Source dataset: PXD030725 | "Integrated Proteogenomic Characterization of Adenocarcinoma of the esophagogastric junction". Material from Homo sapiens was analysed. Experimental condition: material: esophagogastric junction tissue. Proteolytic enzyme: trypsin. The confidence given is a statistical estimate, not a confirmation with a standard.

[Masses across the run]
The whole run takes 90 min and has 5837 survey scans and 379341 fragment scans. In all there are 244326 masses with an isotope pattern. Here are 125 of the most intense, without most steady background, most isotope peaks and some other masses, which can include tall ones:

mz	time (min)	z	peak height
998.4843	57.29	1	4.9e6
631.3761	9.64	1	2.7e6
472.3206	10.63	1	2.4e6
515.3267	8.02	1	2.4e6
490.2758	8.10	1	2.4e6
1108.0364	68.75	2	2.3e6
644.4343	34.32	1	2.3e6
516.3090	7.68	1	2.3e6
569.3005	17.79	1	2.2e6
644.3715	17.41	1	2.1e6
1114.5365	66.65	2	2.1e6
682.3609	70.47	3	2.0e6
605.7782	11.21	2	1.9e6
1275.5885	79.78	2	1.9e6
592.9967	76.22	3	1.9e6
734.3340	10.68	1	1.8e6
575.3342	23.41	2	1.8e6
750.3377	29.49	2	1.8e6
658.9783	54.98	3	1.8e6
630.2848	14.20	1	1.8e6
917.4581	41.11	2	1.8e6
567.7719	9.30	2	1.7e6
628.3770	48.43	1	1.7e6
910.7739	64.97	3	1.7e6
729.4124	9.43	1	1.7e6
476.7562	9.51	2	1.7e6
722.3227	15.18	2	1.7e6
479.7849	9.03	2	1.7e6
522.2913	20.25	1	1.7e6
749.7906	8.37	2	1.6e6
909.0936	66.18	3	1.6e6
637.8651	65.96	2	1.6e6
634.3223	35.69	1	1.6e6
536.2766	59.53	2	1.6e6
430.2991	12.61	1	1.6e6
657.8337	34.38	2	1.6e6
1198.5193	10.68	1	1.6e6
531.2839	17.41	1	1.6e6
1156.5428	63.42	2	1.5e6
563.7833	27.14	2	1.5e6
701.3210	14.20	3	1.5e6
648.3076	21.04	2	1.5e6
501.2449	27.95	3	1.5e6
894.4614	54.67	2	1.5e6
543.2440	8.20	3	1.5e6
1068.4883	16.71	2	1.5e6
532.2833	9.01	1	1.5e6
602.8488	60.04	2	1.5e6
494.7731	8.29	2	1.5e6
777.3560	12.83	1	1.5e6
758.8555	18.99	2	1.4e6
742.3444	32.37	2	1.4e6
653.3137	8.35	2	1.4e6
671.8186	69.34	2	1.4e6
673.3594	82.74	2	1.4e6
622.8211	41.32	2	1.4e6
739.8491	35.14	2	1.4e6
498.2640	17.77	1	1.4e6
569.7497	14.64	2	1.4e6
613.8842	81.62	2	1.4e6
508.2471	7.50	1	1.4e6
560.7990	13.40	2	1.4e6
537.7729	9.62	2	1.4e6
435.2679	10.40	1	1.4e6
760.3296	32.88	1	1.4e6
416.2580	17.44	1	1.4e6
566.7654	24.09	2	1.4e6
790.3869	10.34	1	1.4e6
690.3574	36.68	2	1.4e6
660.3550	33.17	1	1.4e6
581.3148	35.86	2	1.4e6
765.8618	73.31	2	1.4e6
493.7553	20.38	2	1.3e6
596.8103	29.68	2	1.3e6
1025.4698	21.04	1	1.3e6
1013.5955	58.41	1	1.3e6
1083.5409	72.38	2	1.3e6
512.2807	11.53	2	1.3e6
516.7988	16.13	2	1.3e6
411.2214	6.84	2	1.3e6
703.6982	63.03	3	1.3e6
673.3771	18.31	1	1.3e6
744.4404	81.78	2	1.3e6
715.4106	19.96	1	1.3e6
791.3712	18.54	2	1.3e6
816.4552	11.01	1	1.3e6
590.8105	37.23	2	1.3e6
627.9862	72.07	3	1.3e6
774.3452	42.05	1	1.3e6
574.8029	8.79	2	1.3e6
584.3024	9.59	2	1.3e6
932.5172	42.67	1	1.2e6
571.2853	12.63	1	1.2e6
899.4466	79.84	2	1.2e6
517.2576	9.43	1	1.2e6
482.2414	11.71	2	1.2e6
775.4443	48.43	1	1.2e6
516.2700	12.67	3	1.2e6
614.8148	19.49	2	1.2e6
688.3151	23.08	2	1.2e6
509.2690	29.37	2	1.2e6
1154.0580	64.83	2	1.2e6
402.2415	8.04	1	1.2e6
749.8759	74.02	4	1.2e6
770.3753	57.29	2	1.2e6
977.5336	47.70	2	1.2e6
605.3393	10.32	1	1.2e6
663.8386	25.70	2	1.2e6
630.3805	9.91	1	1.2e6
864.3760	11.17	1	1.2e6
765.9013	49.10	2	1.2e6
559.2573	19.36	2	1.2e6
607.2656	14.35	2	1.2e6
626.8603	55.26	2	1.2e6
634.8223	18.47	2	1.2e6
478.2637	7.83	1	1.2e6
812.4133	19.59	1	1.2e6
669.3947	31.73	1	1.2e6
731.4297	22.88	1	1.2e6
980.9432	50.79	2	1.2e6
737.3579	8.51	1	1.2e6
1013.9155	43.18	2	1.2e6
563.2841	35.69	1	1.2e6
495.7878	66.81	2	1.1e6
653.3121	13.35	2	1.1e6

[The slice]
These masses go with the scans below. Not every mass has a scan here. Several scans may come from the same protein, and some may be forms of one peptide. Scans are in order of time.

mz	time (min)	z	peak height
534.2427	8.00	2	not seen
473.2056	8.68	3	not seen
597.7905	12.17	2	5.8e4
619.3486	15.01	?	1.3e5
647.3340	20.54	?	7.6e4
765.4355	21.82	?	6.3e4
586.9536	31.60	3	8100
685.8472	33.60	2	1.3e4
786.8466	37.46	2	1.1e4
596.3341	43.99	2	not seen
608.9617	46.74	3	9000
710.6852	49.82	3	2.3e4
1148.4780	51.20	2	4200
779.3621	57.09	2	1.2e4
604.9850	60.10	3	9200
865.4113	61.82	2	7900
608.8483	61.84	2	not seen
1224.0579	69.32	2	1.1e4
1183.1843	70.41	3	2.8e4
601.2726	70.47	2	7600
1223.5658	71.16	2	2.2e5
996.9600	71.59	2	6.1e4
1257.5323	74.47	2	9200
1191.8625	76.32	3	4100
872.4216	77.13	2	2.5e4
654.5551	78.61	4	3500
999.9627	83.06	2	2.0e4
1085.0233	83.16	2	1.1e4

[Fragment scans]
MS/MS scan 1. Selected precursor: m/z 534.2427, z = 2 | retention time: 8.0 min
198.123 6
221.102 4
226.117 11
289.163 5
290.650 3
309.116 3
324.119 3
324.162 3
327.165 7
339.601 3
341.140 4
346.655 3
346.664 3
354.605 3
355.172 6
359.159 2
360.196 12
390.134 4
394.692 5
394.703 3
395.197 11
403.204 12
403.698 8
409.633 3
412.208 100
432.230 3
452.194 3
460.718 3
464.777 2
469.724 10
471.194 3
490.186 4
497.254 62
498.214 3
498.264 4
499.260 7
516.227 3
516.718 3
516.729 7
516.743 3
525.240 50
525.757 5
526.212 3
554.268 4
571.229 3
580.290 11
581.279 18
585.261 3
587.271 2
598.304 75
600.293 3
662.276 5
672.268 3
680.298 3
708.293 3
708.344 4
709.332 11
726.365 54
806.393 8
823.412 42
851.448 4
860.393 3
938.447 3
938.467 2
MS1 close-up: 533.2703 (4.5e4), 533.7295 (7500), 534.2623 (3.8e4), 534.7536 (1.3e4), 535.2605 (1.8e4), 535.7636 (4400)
Peak identities:
- y2 +NR, 289.163
- y3 +A, 360.196
- y4 +H, 497.254
- y5 +T, 598.304
- y6 +Q, 726.365
- y7 +P, 823.412
- y7++, 412.208
- y8 +D, 938.447
- y8++, 469.724
- b5, 571.229
- b6 +H, 708.293
- y5-H2O, 580.290
- y5-NH3, 581.279
- y5-H2O++, 290.650
- y6-H2O, 708.344
- y6-NH3, 709.332
- y6-NH3++, 355.172
- y7-NH3, 806.393
- y7-H2O++, 403.204
- y7-NH3++, 403.698
- y8-H2O++, 460.718
- b3-H2O, 324.119
- a6, 680.298
- prec-H2O++, 525.240
- internal PQ-CO, 198.123
- internal PQ, 226.117
- internal PQT, 327.165
Proposed peptide: EDPQTHANR
Reliability: 99%
Source protein: Heat shock protein HSP 90-alpha (HSP90AA1, P07900)

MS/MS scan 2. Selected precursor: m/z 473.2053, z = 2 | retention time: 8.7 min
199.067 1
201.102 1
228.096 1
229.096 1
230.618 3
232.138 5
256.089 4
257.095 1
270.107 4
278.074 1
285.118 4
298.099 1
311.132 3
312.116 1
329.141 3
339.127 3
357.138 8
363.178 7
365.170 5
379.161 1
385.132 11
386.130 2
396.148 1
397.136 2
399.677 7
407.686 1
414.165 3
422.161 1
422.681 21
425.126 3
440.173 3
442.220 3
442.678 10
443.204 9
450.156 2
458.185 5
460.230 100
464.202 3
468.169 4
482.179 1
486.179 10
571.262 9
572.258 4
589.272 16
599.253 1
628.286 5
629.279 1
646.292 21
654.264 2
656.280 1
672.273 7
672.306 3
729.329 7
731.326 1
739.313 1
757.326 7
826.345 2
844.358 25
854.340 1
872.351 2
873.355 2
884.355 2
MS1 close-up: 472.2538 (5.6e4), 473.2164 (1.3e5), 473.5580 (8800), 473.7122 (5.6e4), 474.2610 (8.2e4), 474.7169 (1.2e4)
Peak identities:
- y2 +GR, 232.138
- y3 +M, 363.178
- y4 +P, 460.230
- y4++, 230.618
- y5 +E, 589.272
- y6 +G, 646.292
- y7 +T(-h2o), 729.329
- y7++, 365.170
- y8 +D, 844.358
- y8++, 422.681
- b4, 357.138
- b5 +E, 486.179
- y4-H2O, 442.220
- y4-NH3, 443.204
- y5-H2O, 571.262
- y6-H2O, 628.286
- y8-H2O, 826.345
- y8-NH3++, 414.165
- b4-H2O, 339.127
- b5-H2O, 468.169
- a4, 329.141
- a5, 458.185
- prec-H2O++, 464.202
- internal PM, 229.096
- internal DT(-h2o)G, 256.089
- internal T(-h2o)GE, 270.107
- internal DT(-h2o)GE, 385.132
Proposed peptide: TDT(-h2o)GEPMGR
Reliability: 85%
Source protein: Heat shock protein HSP 90-alpha (HSP90AA1, P07900)

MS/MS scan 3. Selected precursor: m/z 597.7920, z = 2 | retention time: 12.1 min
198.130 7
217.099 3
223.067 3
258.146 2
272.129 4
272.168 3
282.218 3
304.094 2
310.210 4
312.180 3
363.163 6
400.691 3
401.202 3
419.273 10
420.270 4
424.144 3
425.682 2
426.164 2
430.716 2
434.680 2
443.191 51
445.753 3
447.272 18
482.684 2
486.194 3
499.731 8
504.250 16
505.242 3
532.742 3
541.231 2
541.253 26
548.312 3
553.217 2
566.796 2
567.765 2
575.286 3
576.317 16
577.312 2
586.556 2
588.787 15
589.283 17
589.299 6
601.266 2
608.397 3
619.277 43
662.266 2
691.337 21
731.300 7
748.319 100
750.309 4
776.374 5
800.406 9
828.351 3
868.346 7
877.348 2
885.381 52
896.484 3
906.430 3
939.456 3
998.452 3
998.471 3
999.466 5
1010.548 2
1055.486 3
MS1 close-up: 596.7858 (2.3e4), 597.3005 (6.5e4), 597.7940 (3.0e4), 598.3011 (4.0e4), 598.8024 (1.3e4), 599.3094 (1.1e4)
Peak identities:
- y4, 504.250
- y5 +D, 619.277
- y6 +E, 748.319
- y7 +H, 885.381
- y7++, 443.191
- y8 +I, 998.471
- y8++, 499.731
- y9 +G, 1055.486
- b3 +(+26)-LGI, 310.210
- b4 +H, 447.272
- b5 +E, 576.317
- b6 +D, 691.337
- b8 +SQ, 906.430
- y5-H2O, 601.266
- y6-NH3, 731.300
- y7-NH3, 868.346
- y7-NH3++, 434.680
- a3, 282.218
- a4, 419.273
- prec-H2O++, 588.787
- prec-NH3++, 589.283
Proposed peptide: (+26)-LGIHEDSQNR
Reliability: 75%
Source protein: Heat shock protein HSP 90-alpha (HSP90AA1, P07900), if the peptide is right

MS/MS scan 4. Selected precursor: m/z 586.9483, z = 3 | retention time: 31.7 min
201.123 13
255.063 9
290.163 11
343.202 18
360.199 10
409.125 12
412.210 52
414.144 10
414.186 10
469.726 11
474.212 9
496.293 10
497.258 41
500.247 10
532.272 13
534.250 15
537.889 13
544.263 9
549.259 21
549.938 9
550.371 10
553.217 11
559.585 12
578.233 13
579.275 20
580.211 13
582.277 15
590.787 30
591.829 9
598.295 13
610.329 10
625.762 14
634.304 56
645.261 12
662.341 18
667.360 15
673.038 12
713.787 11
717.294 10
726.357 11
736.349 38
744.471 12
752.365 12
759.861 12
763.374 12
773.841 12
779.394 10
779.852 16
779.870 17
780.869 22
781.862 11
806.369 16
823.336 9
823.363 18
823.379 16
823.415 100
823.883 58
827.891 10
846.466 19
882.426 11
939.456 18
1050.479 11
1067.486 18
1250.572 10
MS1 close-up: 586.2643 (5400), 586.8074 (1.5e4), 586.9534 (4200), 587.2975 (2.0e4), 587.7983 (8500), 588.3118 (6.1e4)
Against scan 1, the neutral mass is about 691.35 Da heavier. Shared peaks include scan 1's y3, y4, y6, y7, y7++ and y8++.
Peak identities:
- y3 +ANR, 360.199
- y4 +H, 497.258
- y6 +QT, 726.357
- y7 +P, 823.415
- y7++, 412.210
- y8++ +D, 469.726
- y9 +E, 1067.486
- y9++, 534.250
- y10++ +L, 590.787
- y11++ +S, 634.304
- y13++ +GF, 736.349
- y14++ +S, 779.870
- y15++ +S, 823.379
- y15+++, 549.259
- b2 +LS, 201.123
- b6, 579.275
- y10-NH3++, 582.277
- y11-NH3, 1250.572
Proposed peptide: LSSGFSLEDPQTHANR
Reliability: 99%
Source protein: Heat shock protein HSP 90-alpha (HSP90AA1, P07900)

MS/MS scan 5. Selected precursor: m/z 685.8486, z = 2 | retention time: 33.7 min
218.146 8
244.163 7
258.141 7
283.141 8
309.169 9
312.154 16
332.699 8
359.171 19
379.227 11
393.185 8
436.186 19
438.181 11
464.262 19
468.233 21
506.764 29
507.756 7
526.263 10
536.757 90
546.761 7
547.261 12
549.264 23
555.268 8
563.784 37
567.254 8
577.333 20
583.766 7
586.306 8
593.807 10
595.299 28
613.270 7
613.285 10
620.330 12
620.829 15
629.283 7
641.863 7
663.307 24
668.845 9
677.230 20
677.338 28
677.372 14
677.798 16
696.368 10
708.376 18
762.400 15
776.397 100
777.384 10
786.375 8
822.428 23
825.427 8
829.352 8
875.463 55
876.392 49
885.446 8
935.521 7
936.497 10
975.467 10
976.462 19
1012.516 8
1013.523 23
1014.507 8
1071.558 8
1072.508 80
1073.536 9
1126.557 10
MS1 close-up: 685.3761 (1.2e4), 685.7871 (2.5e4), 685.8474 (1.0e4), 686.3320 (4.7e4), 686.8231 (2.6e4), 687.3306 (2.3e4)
Peak identities:
- y3 +C(cam)EK, 436.186
- y4 +I, 549.264
- y5 +N, 663.307
- y6 +L, 776.397
- y7 +V, 875.463
- y8 +H, 1012.516
- y8++, 506.764
- y9 +N, 1126.557
- y9++, 563.784
- y10++ +L, 620.330
- b3 +MLN, 359.171
- b5 +HV, 595.299
- b6 +L, 708.376
- b7 +N, 822.428
- b8 +I, 935.521
- y2-H2O, 258.141
- y9-NH3++, 555.268
- prec-NH3++, 677.338
- internal LNHV, 464.262
- y10++ 13C, 620.829
Proposed peptide: MLNHVLNIC(cam)EK
Reliability: 99%
Source protein: N-alpha-acetyltransferase 50 (NAA50, Q9GZZ1)

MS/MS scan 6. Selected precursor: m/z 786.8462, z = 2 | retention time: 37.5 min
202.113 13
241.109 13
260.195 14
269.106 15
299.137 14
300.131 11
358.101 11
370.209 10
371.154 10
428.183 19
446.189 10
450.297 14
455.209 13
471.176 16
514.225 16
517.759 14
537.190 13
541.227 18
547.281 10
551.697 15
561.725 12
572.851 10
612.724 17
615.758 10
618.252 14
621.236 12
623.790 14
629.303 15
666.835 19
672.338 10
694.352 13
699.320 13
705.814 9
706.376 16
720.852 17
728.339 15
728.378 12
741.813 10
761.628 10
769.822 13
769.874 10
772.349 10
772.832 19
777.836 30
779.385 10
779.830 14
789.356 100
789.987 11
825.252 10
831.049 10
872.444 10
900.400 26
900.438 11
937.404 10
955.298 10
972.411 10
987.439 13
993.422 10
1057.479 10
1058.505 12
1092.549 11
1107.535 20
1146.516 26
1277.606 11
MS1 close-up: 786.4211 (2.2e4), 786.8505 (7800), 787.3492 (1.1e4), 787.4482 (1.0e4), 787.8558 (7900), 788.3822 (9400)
Peak identities:
- y2 +LK, 260.195
- y6, 706.376
- y8 +GD(na), 900.400
- y9 +S, 987.439
- y12++ +TSA, 623.790
- b3 +YYT, 428.183
- a2, 299.137
- prec-H2O++, 777.836
Proposed peptide: YYTSASGDEMVSLK with a sodium ion in place of a proton (+21.982 Da); the site is not settled
Reliability: 40%
Source protein: Heat shock protein HSP 90-alpha (HSP90AA1, P07900), if the peptide is right

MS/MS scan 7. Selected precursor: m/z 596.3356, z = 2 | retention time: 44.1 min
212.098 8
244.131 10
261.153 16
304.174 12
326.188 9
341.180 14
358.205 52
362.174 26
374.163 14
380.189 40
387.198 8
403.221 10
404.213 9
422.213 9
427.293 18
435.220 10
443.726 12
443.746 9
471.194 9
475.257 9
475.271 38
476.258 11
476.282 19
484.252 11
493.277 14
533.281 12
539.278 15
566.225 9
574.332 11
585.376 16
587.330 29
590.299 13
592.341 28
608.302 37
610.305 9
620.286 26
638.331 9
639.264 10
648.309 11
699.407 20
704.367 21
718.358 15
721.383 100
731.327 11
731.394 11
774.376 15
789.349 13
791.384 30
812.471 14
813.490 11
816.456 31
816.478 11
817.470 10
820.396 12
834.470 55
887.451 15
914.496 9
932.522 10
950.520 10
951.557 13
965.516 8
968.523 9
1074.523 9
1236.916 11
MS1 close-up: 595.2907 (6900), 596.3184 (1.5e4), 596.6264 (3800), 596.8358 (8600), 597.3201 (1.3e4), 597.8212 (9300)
Peak identities:
- y2 +NK, 261.153
- y3 +P, 358.205
- y6 +N(deam)LI, 699.407
- y7 +I, 812.471
- y8++ +H, 475.271
- b3 +ELH, 380.189
- b4 +I, 493.277
- b5 +N(deam), 608.302
- b6 +L, 721.383
- b7 +I, 834.470
- y2-NH3, 244.131
- y3-NH3, 341.180
- y8-NH3, 932.522
- b3-H2O, 362.174
- b4-H2O, 475.257
- b5-H2O, 590.299
- b6-NH3, 704.367
- b7-H2O, 816.456
- b8-NH3, 914.496
- prec-H2O++, 587.330
Proposed peptide: ELHIN(deam)LIPNK
Reliability: 99%
Source protein: Heat shock protein HSP 90-alpha (HSP90AA1, P07900) (or a close relative)

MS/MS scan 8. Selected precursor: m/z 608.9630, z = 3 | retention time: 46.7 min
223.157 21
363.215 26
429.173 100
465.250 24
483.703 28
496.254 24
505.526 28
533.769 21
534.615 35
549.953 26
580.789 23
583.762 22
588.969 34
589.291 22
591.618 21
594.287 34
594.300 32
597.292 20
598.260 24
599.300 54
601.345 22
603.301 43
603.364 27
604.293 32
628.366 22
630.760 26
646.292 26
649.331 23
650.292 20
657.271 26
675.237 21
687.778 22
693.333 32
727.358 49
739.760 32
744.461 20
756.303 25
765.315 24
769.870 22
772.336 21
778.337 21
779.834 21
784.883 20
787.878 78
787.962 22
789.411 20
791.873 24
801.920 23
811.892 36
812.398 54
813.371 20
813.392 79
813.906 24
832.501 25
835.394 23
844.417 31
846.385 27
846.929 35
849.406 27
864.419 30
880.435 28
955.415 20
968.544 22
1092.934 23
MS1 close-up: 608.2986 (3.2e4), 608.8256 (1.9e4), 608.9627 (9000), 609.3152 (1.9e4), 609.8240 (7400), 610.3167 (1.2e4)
Peak identities: none made
Proposed peptide: unassigned

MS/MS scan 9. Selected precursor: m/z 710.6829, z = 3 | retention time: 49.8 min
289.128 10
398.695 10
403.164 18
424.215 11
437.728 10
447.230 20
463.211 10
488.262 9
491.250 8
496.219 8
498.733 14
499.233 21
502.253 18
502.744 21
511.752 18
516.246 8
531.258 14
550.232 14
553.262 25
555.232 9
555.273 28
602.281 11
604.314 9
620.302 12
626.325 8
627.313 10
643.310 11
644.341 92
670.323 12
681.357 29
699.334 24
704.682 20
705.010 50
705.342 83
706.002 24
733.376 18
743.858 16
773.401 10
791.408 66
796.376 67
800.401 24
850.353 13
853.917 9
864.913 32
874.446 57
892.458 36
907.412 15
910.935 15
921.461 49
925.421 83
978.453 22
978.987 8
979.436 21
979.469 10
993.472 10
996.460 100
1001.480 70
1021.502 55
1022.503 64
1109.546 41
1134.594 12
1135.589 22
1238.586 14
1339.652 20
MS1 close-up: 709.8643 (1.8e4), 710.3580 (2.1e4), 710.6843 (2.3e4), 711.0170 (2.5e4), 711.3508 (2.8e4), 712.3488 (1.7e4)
Peak identities:
- y3 +NYK, 424.215
- y4 +E, 553.262
- y5 +K, 681.357
- y6 +D, 796.376
- y6++, 398.695
- y7 +E, 925.421
- y7++, 463.211
- y8 +A, 996.460
- y8++, 498.733
- y9 +L, 1109.546
- y9++, 555.273
- y10 +E, 1238.586
- y11 +T, 1339.652
- y11++, 670.323
- y12++ +F, 743.858
- y13++ +L, 800.401
- y14++ +E, 864.913
- y15++ +L, 921.461
- y16++ +C(cam), 1001.480
- b2 +KC(cam), 289.128
- b4 +LE, 531.258
- b5 +L, 644.341
- b6 +F, 791.408
- b7 +T, 892.458
- b8 +E, 1021.502
- b9 +L, 1134.594
- b14++, 853.917
- b15++ +N, 910.935
- y7-H2O, 907.412
- y8-H2O, 978.453
- y8-NH3, 979.436
- b5-H2O, 626.325
- b5-NH3, 627.313
- b6-H2O, 773.401
- b7-H2O, 874.446
- b7-H2O++, 437.728
- b8-H2O++, 502.253
- b8-NH3++, 502.744
- prec-H2O+++, 704.682
- prec-NH3+++, 705.010
- internal C(cam)LE, 403.164
- internal ELFT, 491.250
- internal C(cam)LEL, 516.246
- prec-NH3+++ 13C, 705.342
- b8 13C, 1022.503
Proposed peptide: KC(cam)LELFTELAEDKENYK
Reliability: 99%
Source protein: Heat shock protein HSP 90-alpha (HSP90AA1, P07900)

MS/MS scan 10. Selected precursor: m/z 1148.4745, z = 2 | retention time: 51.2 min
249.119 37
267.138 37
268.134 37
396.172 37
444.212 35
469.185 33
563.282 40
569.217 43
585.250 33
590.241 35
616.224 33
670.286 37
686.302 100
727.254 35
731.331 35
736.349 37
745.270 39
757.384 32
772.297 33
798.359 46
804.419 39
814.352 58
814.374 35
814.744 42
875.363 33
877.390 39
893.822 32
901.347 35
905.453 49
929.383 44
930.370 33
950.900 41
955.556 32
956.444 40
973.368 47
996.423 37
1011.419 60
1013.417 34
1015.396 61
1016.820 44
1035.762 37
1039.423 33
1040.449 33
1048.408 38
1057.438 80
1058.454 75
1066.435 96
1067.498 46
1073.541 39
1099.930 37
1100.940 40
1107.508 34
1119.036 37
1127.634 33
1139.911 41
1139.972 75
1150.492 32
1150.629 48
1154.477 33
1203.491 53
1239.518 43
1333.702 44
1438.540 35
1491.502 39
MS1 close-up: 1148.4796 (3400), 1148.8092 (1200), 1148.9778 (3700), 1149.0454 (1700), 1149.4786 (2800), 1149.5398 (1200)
Peak identities:
- y2 +TF, 267.138
- y3 +E, 396.172
- y8, 1011.419
- y10 +PM, 1239.518
- b5, 585.250
- b6 +T, 686.302
- b7 +Q, 814.352
- b8 +D, 929.383
- b9 +Q, 1057.438
- b10 +P, 1154.477
- y2-H2O, 249.119
- b9-H2O, 1039.423
- prec-NH3++, 1139.972
- internal PMEEE, 616.224
- internal PMEEEE, 745.270
Proposed peptide: PEETQTQDQPMEEEEVETF
Reliability: 99%
Source protein: Heat shock protein HSP 90-alpha (HSP90AA1, P07900) (or a close relative)

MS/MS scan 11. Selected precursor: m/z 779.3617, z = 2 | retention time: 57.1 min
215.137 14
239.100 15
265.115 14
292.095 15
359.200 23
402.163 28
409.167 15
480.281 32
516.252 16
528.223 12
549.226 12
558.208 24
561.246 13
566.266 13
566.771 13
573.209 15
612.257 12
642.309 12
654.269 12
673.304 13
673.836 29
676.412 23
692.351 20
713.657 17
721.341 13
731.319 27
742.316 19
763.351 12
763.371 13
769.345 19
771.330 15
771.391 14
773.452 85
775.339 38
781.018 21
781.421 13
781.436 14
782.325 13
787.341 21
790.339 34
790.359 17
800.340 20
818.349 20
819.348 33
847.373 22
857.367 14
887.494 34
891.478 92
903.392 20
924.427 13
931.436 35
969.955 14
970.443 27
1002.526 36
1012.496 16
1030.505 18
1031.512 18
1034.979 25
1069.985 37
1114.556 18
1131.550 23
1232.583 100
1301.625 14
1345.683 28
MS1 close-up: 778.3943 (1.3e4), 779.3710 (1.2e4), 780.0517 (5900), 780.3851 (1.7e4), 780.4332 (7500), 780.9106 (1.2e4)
Peak identities:
- y2 +YG, 239.100
- y5 +TST, 528.223
- b7, 818.349
- b8 +I, 931.436
- b9 +V, 1030.505
- b10 +T, 1131.550
- y4-H2O, 409.167
- b5-H2O, 480.281
- b7-H2O, 800.340
- b9-H2O, 1012.496
- b12-H2O, 1301.625
- a7, 790.359
- b9 13C, 1031.512
Proposed peptide: LVTSPC(cam)C(cam)IVTSTYG
Reliability: 80%
Source protein: Heat shock protein HSP 90-alpha (HSP90AA1, P07900), if the peptide is right

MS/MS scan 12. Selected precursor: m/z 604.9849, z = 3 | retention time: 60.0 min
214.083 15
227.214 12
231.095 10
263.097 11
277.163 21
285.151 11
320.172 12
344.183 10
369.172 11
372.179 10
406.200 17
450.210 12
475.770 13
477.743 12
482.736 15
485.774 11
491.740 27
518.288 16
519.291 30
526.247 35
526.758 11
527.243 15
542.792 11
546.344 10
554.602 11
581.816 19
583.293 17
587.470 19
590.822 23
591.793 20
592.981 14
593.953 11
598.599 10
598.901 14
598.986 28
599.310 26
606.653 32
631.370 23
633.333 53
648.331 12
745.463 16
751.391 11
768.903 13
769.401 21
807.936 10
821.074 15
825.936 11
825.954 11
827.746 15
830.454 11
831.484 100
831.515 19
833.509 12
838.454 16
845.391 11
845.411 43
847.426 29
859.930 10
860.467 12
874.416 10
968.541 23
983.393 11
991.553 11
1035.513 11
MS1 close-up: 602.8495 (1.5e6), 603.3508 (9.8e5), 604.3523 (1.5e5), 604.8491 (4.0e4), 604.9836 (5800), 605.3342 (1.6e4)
Peak identities:
- y4, 518.288
- y5 +I, 631.370
- y7 +SI, 831.484
- y8 +H, 968.541
- y10++ +PD, 590.822
- y13++ +EIN, 768.903
- b2 +(+26)-HL, 277.163
- b3 +E, 406.200
- b4 +I, 519.291
- b5 +N, 633.333
- b7 +PD, 845.411
- b8++ +H, 491.740
- b10++ +SI, 591.793
- b11++ +I, 648.331
- y8-H2O++, 475.770
- y10-H2O++, 581.816
- b8-H2O++, 482.736
- b9-H2O++, 526.247
- b10-NH3++, 583.293
- prec-H2O+++, 598.986
- prec-NH3+++, 599.310
- internal ET, 231.095
- y13++ 13C, 769.401
Proposed peptide: (+26)-HLEINPDHSIIETLR
Reliability: 55%
Source protein: Heat shock protein HSP 90-alpha (HSP90AA1, P07900), if the peptide is right

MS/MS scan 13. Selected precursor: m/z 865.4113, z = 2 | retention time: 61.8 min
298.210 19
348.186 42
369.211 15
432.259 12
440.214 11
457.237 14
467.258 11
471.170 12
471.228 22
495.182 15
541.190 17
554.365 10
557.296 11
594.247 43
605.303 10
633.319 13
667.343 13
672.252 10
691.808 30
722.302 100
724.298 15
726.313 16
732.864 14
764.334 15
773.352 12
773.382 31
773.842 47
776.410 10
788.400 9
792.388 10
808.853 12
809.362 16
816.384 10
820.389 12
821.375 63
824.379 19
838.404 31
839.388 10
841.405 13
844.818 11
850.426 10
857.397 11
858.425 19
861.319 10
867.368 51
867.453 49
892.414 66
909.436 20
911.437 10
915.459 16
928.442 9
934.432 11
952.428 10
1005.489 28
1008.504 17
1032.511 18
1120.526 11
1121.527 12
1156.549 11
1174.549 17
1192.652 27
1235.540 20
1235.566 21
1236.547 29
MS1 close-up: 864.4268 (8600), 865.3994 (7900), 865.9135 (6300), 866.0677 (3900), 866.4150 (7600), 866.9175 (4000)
Peak identities:
- y3 +C(cam)C(cam)R, 495.182
- y4 +V, 594.247
- y6 +GA, 722.302
- y7 +V, 821.375
- y8 +A, 892.414
- y9 +I, 1005.489
- y10 +D, 1120.526
- y11 +N(deam), 1235.540
- y12++ +F, 691.808
- y13++ +Y, 773.352
- y14++ +A, 808.853
- b3 +LAY, 348.186
- b7, 838.404
- b8 +A, 909.436
- b9 +V, 1008.504
- y13-H2O++, 764.334
- b7-H2O, 820.389
- internal YFN(deam)D, 541.190
- y14++ 13C, 809.362
- y10 13C, 1121.527
- y11 13C, 1236.547
Proposed peptide: LAYFN(deam)DIAVGAVC(cam)C(cam)R
Reliability: 99%
Source protein: N-alpha-acetyltransferase 50 (NAA50, Q9GZZ1)

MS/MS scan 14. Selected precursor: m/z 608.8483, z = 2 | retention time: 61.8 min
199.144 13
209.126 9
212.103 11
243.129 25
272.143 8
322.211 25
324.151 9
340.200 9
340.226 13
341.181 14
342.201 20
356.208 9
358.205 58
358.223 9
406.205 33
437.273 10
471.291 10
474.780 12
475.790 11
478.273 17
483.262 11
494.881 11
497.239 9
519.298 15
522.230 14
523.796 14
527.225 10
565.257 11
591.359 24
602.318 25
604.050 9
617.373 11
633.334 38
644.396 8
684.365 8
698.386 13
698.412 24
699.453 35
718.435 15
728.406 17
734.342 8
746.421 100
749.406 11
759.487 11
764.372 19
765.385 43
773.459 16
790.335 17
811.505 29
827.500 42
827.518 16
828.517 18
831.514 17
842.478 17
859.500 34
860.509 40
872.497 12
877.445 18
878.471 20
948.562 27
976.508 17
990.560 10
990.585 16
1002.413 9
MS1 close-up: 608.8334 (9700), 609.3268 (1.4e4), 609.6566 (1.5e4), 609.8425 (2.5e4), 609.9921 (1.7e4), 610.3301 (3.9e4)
Relative to scan 7, this peptide measures about 25.03 Da heavier. The peaks in common include that scan's y3. Shifted by that mass: scan 7's b5 to 633.334, b6 to 746.421, b7 to 859.500.
Peak identities:
- y3 +PNK, 358.205
- y4 +I, 471.291
- y6 +NL, 698.412
- y7 +I, 811.505
- y8 +H, 948.562
- y8++, 474.780
- b3 +(+26)-ELH, 406.205
- b4 +I, 519.298
- b5 +N, 633.334
- b6 +L, 746.421
- b7 +I, 859.500
- y3-NH3, 341.181
- b6-H2O, 728.406
- b7-NH3, 842.478
- internal LHIN, 478.273
Proposed peptide: (+26)-ELHINLIPNK
Reliability: 80%
Source protein: Heat shock protein HSP 90-alpha (HSP90AA1, P07900) (or a close relative), if the peptide is right

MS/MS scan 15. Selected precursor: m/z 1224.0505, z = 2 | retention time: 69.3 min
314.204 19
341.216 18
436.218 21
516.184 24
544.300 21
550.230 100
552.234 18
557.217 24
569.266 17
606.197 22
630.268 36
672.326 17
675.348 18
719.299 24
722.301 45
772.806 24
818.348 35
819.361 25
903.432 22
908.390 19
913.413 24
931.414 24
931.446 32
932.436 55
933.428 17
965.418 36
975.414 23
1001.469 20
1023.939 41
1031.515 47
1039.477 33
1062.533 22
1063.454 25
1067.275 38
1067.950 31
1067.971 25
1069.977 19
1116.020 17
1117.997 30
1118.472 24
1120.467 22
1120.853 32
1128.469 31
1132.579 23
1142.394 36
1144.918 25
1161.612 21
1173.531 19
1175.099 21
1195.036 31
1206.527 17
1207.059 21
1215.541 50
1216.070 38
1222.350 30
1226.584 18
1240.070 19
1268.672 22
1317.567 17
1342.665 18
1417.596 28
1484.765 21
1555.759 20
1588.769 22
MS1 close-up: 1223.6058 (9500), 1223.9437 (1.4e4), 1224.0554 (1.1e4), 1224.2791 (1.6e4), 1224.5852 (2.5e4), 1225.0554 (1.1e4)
Peak identities:
- y4, 550.230
- y6 +TA, 722.301
- y7 +W, 908.390
- y8 +G, 965.418
- y9 +Y, 1128.469
- y12 +TST, 1417.596
- y16++, 975.414
- y17++ +P, 1023.939
- y19++ +TS, 1117.997
- b3 +LVT, 314.204
- b7, 818.348
- b8 +I, 931.446
- b8-H2O, 913.413
- prec-NH3++, 1215.541
- internal PC(cam)C(cam)IV, 630.268
Proposed peptide: LVTSPC(cam)C(cam)IVTSTYGWTAN(deam)MER
Reliability: 90%
Source protein: Heat shock protein HSP 90-alpha (HSP90AA1, P07900)

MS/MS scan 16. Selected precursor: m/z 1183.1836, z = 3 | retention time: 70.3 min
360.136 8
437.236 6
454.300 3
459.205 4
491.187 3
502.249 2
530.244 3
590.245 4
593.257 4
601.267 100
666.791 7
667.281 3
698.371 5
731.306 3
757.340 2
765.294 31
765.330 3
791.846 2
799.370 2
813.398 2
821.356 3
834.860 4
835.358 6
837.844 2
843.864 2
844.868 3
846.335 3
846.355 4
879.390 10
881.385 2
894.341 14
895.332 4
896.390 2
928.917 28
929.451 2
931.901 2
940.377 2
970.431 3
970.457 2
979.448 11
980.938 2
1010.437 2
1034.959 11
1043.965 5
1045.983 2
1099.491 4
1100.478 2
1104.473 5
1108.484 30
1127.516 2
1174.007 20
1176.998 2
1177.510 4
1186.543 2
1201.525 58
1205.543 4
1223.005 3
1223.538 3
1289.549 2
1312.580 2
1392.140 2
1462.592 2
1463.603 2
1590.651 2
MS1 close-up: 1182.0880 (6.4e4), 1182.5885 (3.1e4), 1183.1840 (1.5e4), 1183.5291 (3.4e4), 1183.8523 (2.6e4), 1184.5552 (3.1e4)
Peak identities:
- y5, 593.257
- y7 +GD, 765.294
- y8 +E, 894.341
- y10 +PL, 1104.473
- y11 +P, 1201.525
- y11++, 601.267
- y12++ +M, 666.791
- y13++ +E, 731.306
- y14 +E, 1590.651
- y15++ +T, 846.355
- y19++, 1010.437
- b5, 454.300
- b7 +DE, 698.371
- b8 +D, 813.398
- b13, 1312.580
- y15-NH3++, 837.844
- prec-NH3+++, 1177.510
- internal TEE, 360.136
- internal PPLE, 437.236
- internal VTEE, 459.205
Proposed peptide: LGLGIDEDDPTADDTSAAVTEEMPPLEGDDDTSR
Reliability: 90%
Source protein: Heat shock protein HSP 90-alpha (HSP90AA1, P07900)

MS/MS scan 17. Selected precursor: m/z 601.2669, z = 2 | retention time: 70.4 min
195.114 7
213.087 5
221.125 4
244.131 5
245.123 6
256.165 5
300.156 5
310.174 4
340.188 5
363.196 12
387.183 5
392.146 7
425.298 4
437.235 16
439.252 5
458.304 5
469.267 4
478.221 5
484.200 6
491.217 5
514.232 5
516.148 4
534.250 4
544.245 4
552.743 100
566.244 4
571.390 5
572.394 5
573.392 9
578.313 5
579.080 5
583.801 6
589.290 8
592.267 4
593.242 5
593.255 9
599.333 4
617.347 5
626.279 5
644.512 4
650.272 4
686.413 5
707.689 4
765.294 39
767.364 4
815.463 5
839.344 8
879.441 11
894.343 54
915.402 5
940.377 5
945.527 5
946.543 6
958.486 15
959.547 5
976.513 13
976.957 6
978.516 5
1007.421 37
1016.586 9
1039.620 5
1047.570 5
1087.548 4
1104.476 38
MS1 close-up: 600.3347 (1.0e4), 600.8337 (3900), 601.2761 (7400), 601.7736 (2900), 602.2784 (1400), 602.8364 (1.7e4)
Compared with scan 16, this peptide measures about 2346.01 Da lighter. The peaks in common include scan 16's y5, y7, y8 and y10.
Peak identities:
- y3 +TSR, 363.196
- y4 +D, 478.221
- y5 +D, 593.255
- y7 +GD, 765.294
- y8 +E, 894.343
- y9 +L, 1007.421
- y10 +P, 1104.476
- y10++, 552.743
- b2 +PP, 195.114
- b4 +LE, 437.235
- b8, 839.344
- b9 +T, 940.377
- y2-NH3, 245.123
- prec-H2O++, 592.267
- internal LEG, 300.156
Proposed peptide: PPLEGDDDTSR
Reliability: 99%
Source protein: Heat shock protein HSP 90-alpha (HSP90AA1, P07900) (or a close relative)

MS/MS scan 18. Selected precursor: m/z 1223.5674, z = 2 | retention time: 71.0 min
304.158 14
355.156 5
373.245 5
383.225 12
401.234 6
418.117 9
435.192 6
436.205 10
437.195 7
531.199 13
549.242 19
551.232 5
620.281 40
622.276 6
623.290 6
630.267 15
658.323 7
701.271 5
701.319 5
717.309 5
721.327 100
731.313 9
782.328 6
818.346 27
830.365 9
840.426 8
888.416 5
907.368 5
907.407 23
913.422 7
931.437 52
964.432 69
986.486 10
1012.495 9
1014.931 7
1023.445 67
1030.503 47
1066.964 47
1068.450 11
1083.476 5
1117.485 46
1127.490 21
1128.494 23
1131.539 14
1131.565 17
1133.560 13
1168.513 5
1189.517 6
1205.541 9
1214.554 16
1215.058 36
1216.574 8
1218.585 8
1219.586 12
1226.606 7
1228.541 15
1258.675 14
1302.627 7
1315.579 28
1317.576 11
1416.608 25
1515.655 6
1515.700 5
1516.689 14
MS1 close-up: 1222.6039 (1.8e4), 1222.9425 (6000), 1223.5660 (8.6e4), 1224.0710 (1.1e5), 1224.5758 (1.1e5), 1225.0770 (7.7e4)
Relative to scan 15, this peptide measures about 0.97 Da lighter. Recurring here: scan 15's b7 and b8. Moved by the same mass: that scan's y6 to 721.327, y7 to 907.407, y8 to 964.432, y9 to 1127.490, y12 to 1416.608.
Peak identities:
- y2 +ER, 304.158
- y4 +NM, 549.242
- y5 +A, 620.281
- y6 +T, 721.327
- y7 +W, 907.407
- y8 +G, 964.432
- y9 +Y, 1127.490
- y10 +T, 1228.541
- y11 +S, 1315.579
- y12 +T, 1416.608
- y13 +V, 1515.700
- y17++, 1023.445
- y18++ +S, 1066.964
- y19++ +T, 1117.485
- b4, 401.234
- b6 +PC(cam), 658.323
- b7 +C(cam), 818.346
- b8 +I, 931.437
- b9 +V, 1030.503
- b10 +T, 1131.565
- b11 +S, 1218.585
- y17-NH3++, 1014.931
- b4-H2O, 383.225
- b8-H2O, 913.422
- b9-H2O, 1012.495
- a4, 373.245
- prec-H2O++, 1214.554
- prec-NH3++, 1215.058
- y9 13C, 1128.494
- b11 13C, 1219.586
Proposed peptide: LVTSPC(cam)C(cam)IVTSTYGWTANMER
Reliability: 99%
Source protein: Heat shock protein HSP 90-alpha (HSP90AA1, P07900)
Probable second peptide in the scan: EAFQPQEPDFPPPPPDLEQLR, 2+, precursor 1224.07. Ions: b6 701.319, b7 830.365, b10 1189.517, y11 1258.675

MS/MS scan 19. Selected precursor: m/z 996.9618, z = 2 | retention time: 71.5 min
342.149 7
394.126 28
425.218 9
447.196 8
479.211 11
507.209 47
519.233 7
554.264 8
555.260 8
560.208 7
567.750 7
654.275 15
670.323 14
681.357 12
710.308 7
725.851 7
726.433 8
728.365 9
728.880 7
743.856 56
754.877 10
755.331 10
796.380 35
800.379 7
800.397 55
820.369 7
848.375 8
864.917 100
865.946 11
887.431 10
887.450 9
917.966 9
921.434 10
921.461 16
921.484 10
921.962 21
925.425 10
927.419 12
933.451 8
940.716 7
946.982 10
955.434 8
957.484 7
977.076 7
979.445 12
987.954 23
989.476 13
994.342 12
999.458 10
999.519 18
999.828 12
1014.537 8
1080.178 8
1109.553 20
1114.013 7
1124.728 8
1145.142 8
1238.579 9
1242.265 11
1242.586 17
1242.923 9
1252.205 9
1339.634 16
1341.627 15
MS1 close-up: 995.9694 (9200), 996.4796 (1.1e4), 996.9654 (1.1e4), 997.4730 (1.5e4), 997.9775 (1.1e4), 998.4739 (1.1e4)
Against scan 9, the neutral mass is about 137.12 Da lighter. The peaks in common include scan 9's y9, y10, y11, y11++, y12++, y13++, y14++ and y15++. Shifted by that mass: scan 9's b6 to 654.275 (b5 here), b7 to 755.331 (b6 here).
Peak identities:
- y5, 681.357
- y6 +D, 796.380
- y7 +E, 925.425
- y9 +LA, 1109.553
- y10 +E, 1238.579
- y11 +T, 1339.634
- y11++, 670.323
- y12++ +F, 743.856
- y13++ +L, 800.397
- y14++ +E, 864.917
- y15++ +L, 921.461
- b3 +C(triox)LE, 394.126
- b4 +L, 507.209
- b5 +F, 654.275
- b6 +T, 755.331
- b8-H2O, 979.445
- prec-H2O++, 987.954
- y15++ 13C, 921.962
Proposed peptide: C(triox)LELFTELAEDKENYK
Reliability: 90%
Source protein: Heat shock protein HSP 90-alpha (HSP90AA1, P07900)

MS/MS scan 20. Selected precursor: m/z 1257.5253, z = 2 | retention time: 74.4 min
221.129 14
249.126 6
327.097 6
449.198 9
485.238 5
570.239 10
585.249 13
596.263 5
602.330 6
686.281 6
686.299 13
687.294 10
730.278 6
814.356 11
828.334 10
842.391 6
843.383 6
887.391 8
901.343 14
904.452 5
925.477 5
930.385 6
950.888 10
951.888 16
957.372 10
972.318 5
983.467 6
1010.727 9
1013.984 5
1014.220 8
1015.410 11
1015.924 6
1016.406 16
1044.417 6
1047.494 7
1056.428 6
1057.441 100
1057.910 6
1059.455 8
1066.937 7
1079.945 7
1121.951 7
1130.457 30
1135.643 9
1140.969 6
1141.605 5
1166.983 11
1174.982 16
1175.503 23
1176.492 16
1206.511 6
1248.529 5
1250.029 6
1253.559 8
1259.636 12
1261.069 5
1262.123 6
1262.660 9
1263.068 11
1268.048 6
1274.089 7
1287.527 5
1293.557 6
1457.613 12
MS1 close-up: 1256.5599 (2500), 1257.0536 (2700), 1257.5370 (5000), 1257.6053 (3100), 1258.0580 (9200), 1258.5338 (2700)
Compared with scan 10, this peptide measures about 218.10 Da heavier. Recurring here: scan 10's b5, b6, b7 and b9. Moved by the same mass: scan 10's y2 to 485.238 (y4 here), y10 to 1457.613 (y12 here).
Peak identities:
- y4, 485.238
- y7 +EVE, 842.391
- y12, 1457.613
- b5, 585.249
- b6 +T, 686.299
- b7 +Q, 814.356
- b9 +DQ, 1057.441
- prec-H2O++, 1248.529
Proposed peptide: PEETQTQDQPMEEEEVETFAF
Reliability: 90%
Source protein: Heat shock protein HSP 90-alpha (HSP90AA1, P07900) (or a close relative)

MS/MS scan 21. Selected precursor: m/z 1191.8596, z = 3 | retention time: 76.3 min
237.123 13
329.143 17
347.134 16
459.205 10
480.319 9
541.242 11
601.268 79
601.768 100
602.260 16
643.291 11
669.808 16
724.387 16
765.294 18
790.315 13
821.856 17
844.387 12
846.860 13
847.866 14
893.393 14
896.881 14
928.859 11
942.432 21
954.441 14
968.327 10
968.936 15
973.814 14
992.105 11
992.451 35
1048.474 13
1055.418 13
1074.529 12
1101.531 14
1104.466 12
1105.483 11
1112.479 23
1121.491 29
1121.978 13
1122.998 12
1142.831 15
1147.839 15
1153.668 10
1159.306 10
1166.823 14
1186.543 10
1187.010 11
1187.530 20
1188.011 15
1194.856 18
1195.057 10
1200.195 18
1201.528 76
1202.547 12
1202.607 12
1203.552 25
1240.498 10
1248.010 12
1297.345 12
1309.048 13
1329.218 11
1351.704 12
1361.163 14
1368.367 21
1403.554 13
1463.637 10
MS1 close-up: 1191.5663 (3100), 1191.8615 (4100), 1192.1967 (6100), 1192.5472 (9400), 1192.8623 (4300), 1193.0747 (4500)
Peak identities:
- y7, 765.294
- y10 +PLE, 1104.466
- y11 +P, 1201.528
- y11++, 601.268
- b5, 480.319
- b7 +DE, 724.387
- b9 +DD, 954.441
- y11++ 13C, 601.768
Proposed peptide: (+26)-LGLGIDEDDPTADDTSAAVTEEMPPLEGDDDTSR
Reliability: 30%
Source protein: Heat shock protein HSP 90-alpha (HSP90AA1, P07900), if the peptide is right

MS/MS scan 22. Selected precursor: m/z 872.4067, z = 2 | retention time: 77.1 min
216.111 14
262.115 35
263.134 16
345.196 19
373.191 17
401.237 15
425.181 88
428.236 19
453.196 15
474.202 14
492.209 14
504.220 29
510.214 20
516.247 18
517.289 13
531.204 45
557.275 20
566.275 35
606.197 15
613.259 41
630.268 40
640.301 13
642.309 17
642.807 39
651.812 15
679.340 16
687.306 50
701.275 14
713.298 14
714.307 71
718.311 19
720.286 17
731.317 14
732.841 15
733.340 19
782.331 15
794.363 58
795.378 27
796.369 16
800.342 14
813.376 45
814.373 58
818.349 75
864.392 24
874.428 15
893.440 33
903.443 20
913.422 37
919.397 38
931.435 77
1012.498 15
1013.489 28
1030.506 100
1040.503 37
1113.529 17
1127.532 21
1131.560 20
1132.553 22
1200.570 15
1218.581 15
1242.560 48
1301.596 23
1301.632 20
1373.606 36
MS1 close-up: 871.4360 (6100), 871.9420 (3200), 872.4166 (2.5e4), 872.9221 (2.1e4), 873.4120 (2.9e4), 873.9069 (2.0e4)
Compared with scan 18, this peptide measures about 702.32 Da lighter. Shared peaks include that scan's b4, b7, b8, b9, b10 and b11. Shifted by that mass: that scan's y8 to 262.115 (y2 here), y11 to 613.259 (y5 here), y13 to 813.376 (y7 here).
Peak identities:
- y2 +GW, 262.115
- y3 +Y, 425.181
- y5 +ST, 613.259
- y6 +T, 714.307
- y7 +V, 813.376
- b4, 401.237
- b7 +PC(cam)C(cam), 818.349
- b8 +I, 931.435
- b9 +V, 1030.506
- b10 +T, 1131.560
- b11 +S, 1218.581
- b7-H2O, 800.342
- b8-H2O, 913.422
- b9-H2O, 1012.498
- b10-H2O, 1113.529
- b11-H2O, 1200.570
- b12-H2O, 1301.632
- a8, 903.443
- internal C(cam)IV, 373.191
- internal TSTY, 453.196
- internal PC(cam)C(cam)I, 531.204
- internal PC(cam)C(cam)IV, 630.268
- internal PC(cam)C(cam)IVT, 731.317
- b10 13C, 1132.553
Proposed peptide: LVTSPC(cam)C(cam)IVTSTYGW
Reliability: 99%
Source protein: Heat shock protein HSP 90-alpha (HSP90AA1, P07900)

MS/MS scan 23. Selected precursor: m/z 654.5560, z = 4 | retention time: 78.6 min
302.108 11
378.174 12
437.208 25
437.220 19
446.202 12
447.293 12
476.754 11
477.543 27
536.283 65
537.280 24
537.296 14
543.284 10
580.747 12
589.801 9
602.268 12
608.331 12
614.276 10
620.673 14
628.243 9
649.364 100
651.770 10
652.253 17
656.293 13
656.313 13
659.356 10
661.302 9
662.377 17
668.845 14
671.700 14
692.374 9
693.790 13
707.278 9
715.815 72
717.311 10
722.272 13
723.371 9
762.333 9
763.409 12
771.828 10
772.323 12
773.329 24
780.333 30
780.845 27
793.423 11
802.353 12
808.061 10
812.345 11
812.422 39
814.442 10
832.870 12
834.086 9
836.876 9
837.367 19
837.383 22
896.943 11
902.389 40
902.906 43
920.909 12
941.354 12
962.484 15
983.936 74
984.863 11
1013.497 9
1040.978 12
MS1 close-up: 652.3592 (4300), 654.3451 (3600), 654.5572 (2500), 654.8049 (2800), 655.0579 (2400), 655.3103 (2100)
Peak identities:
- y11++, 715.815
- y12++ +E, 780.333
- y13++ +I, 836.876
- y14++ +M, 902.389
- y15++ +Y, 983.936
- b4, 437.220
- b5 +V, 536.283
- b6 +I, 649.364
- b7 +Y, 812.422
- b15++, 920.909
- y12-NH3++, 771.828
- y12-NH3++ 13C, 772.323
Proposed peptide: HGLEVIYMIEPIDEYC(cam)VQQLK and a calcium ion in place of two protons (+37.947 Da), position not fixed by the fragments
Reliability: 40%
Source protein: Heat shock protein HSP 90-alpha (HSP90AA1, P07900), if the peptide is right

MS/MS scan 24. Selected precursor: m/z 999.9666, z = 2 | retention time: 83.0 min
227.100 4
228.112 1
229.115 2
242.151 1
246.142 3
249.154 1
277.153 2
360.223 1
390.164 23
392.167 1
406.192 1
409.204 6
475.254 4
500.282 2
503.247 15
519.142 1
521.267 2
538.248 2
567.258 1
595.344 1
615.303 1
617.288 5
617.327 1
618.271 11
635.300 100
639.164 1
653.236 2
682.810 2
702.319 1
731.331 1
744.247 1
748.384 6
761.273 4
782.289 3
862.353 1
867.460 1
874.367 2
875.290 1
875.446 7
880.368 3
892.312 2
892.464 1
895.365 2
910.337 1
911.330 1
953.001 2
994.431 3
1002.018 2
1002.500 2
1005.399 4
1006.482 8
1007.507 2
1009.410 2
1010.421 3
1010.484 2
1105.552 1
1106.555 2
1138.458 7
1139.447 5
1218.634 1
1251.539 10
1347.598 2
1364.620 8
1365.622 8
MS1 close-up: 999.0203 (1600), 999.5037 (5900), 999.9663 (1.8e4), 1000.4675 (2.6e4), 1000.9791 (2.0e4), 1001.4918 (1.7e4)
Peak identities:
- y2 +LN, 246.142
- y3 +Y, 409.204
- y4 +E, 538.248
- y5 +P, 635.300
- y6 +I, 748.384
- b3 +VFI, 360.223
- b7, 880.368
- b8 +E, 1009.410
- b9 +E, 1138.458
- b10 +L, 1251.539
- b11 +I, 1364.620
- y2-NH3, 229.115
- y5-H2O, 617.288
- y5-NH3, 618.271
- b6-H2O, 702.319
- b7-H2O, 862.353
- b11-NH3, 1347.598
- internal PE, 227.100
- internal YL, 277.153
- internal PEY, 390.164
- internal IPEY, 503.247
- b11 13C, 1365.622
Proposed peptide: VFIMDNC(cam)EELIPEYLN
Reliability: 99%
Source protein: Heat shock protein HSP 90-alpha (HSP90AA1, P07900)

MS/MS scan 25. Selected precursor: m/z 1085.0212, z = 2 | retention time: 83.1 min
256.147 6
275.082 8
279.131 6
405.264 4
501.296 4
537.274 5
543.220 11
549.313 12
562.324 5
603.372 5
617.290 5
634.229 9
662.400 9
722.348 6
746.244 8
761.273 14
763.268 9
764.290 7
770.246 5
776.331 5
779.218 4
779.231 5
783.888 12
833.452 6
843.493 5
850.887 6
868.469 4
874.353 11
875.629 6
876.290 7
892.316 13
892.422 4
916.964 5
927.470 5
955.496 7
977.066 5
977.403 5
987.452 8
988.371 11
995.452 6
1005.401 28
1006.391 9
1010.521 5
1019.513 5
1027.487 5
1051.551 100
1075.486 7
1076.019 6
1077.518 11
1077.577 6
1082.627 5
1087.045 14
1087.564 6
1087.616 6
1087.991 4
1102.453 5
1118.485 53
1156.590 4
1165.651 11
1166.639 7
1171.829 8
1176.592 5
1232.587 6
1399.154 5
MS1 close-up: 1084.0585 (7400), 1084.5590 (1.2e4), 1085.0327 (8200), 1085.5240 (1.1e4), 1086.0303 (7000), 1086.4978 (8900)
Peak identities:
- y4, 549.313
- y5 +L, 662.400
- y8 +PEY, 1051.551
- b5, 634.229
- b6 +E, 763.268
- b7 +E, 892.316
- b8 +L, 1005.401
- b9 +I, 1118.485
- b6-NH3, 746.244
- b8-NH3, 988.371
- a8, 977.403
- prec-H2O++, 1076.019
- internal NC(cam), 275.082
- internal PEYLN, 617.290
Proposed peptide: IMDNC(cam)EELIPEYLNFIR
Reliability: 90%
Source protein: Heat shock protein HSP 90-alpha (HSP90AA1, P07900) (or a close relative)

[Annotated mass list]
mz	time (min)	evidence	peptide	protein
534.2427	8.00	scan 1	EDPQTHANR	HSP90AA1
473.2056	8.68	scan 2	TDT(-h2o)GEPMGR	HSP90AA1
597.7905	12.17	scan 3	(+26)-LGIHEDSQNR (uncertain)	HSP90AA1, if the peptide is right
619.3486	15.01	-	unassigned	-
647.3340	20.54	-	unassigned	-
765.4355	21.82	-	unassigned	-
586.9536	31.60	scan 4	LSSGFSLEDPQTHANR	HSP90AA1
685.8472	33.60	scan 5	MLNHVLNIC(cam)EK	NAA50
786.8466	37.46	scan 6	YYTSASGDEMVSLK plus a sodium ion in place of a proton (+21.982 Da), site not determined (only a guess)	HSP90AA1, if the peptide is right
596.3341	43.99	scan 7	ELHIN(deam)LIPNK	HSP90AA1 (or a close relative)
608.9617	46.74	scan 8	unassigned	-
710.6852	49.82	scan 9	KC(cam)LELFTELAEDKENYK	HSP90AA1
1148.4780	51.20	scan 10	PEETQTQDQPMEEEEVETF	HSP90AA1 (or a close relative)
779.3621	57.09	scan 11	LVTSPC(cam)C(cam)IVTSTYG (uncertain)	HSP90AA1, if the peptide is right
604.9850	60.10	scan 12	(+26)-HLEINPDHSIIETLR (uncertain)	HSP90AA1, if the peptide is right
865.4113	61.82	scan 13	LAYFN(deam)DIAVGAVC(cam)C(cam)R	NAA50
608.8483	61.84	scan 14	(+26)-ELHINLIPNK (uncertain)	HSP90AA1 (or a close relative), if the peptide is right
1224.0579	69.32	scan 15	LVTSPC(cam)C(cam)IVTSTYGWTAN(deam)MER	HSP90AA1
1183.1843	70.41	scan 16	LGLGIDEDDPTADDTSAAVTEEMPPLEGDDDTSR	HSP90AA1
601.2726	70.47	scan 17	PPLEGDDDTSR	HSP90AA1 (or a close relative)
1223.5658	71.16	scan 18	LVTSPC(cam)C(cam)IVTSTYGWTANMER	HSP90AA1
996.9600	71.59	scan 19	C(triox)LELFTELAEDKENYK	HSP90AA1
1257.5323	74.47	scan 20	PEETQTQDQPMEEEEVETFAF	HSP90AA1 (or a close relative)
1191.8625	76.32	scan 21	(+26)-LGLGIDEDDPTADDTSAAVTEEMPPLEGDDDTSR (only a guess)	HSP90AA1, if the peptide is right
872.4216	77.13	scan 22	LVTSPC(cam)C(cam)IVTSTYGW	HSP90AA1
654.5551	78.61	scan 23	HGLEVIYMIEPIDEYC(cam)VQQLK + a calcium ion in place of two protons (+37.947 Da) (site open) (only a guess)	HSP90AA1, if the peptide is right
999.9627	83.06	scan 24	VFIMDNC(cam)EELIPEYLN	HSP90AA1
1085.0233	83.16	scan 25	IMDNC(cam)EELIPEYLNFIR	HSP90AA1 (or a close relative)

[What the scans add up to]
- Scans 1, 2, 4, 7, 9, 10, 15, 16, 17, 18, 19, 20, 22, 24 and 25: 14 peptides of Heat shock protein HSP 90-alpha (HSP90AA1, P07900). These scans cover residues 2-22, 75-84, 174-182, 368-386, 419-435, 592-612, 672-687 and 694-727 of its 732 residues. 5 of the peptides could also come from a close relative. Scans 3, 6, 11, 12, 14, 21 and 23 may belong here too.
- Scans 5 and 13: 2 peptides of N-alpha-acetyltransferase 50 (NAA50, Q9GZZ1). These scans cover residues 48-62 and 92-102 of its 169 residues.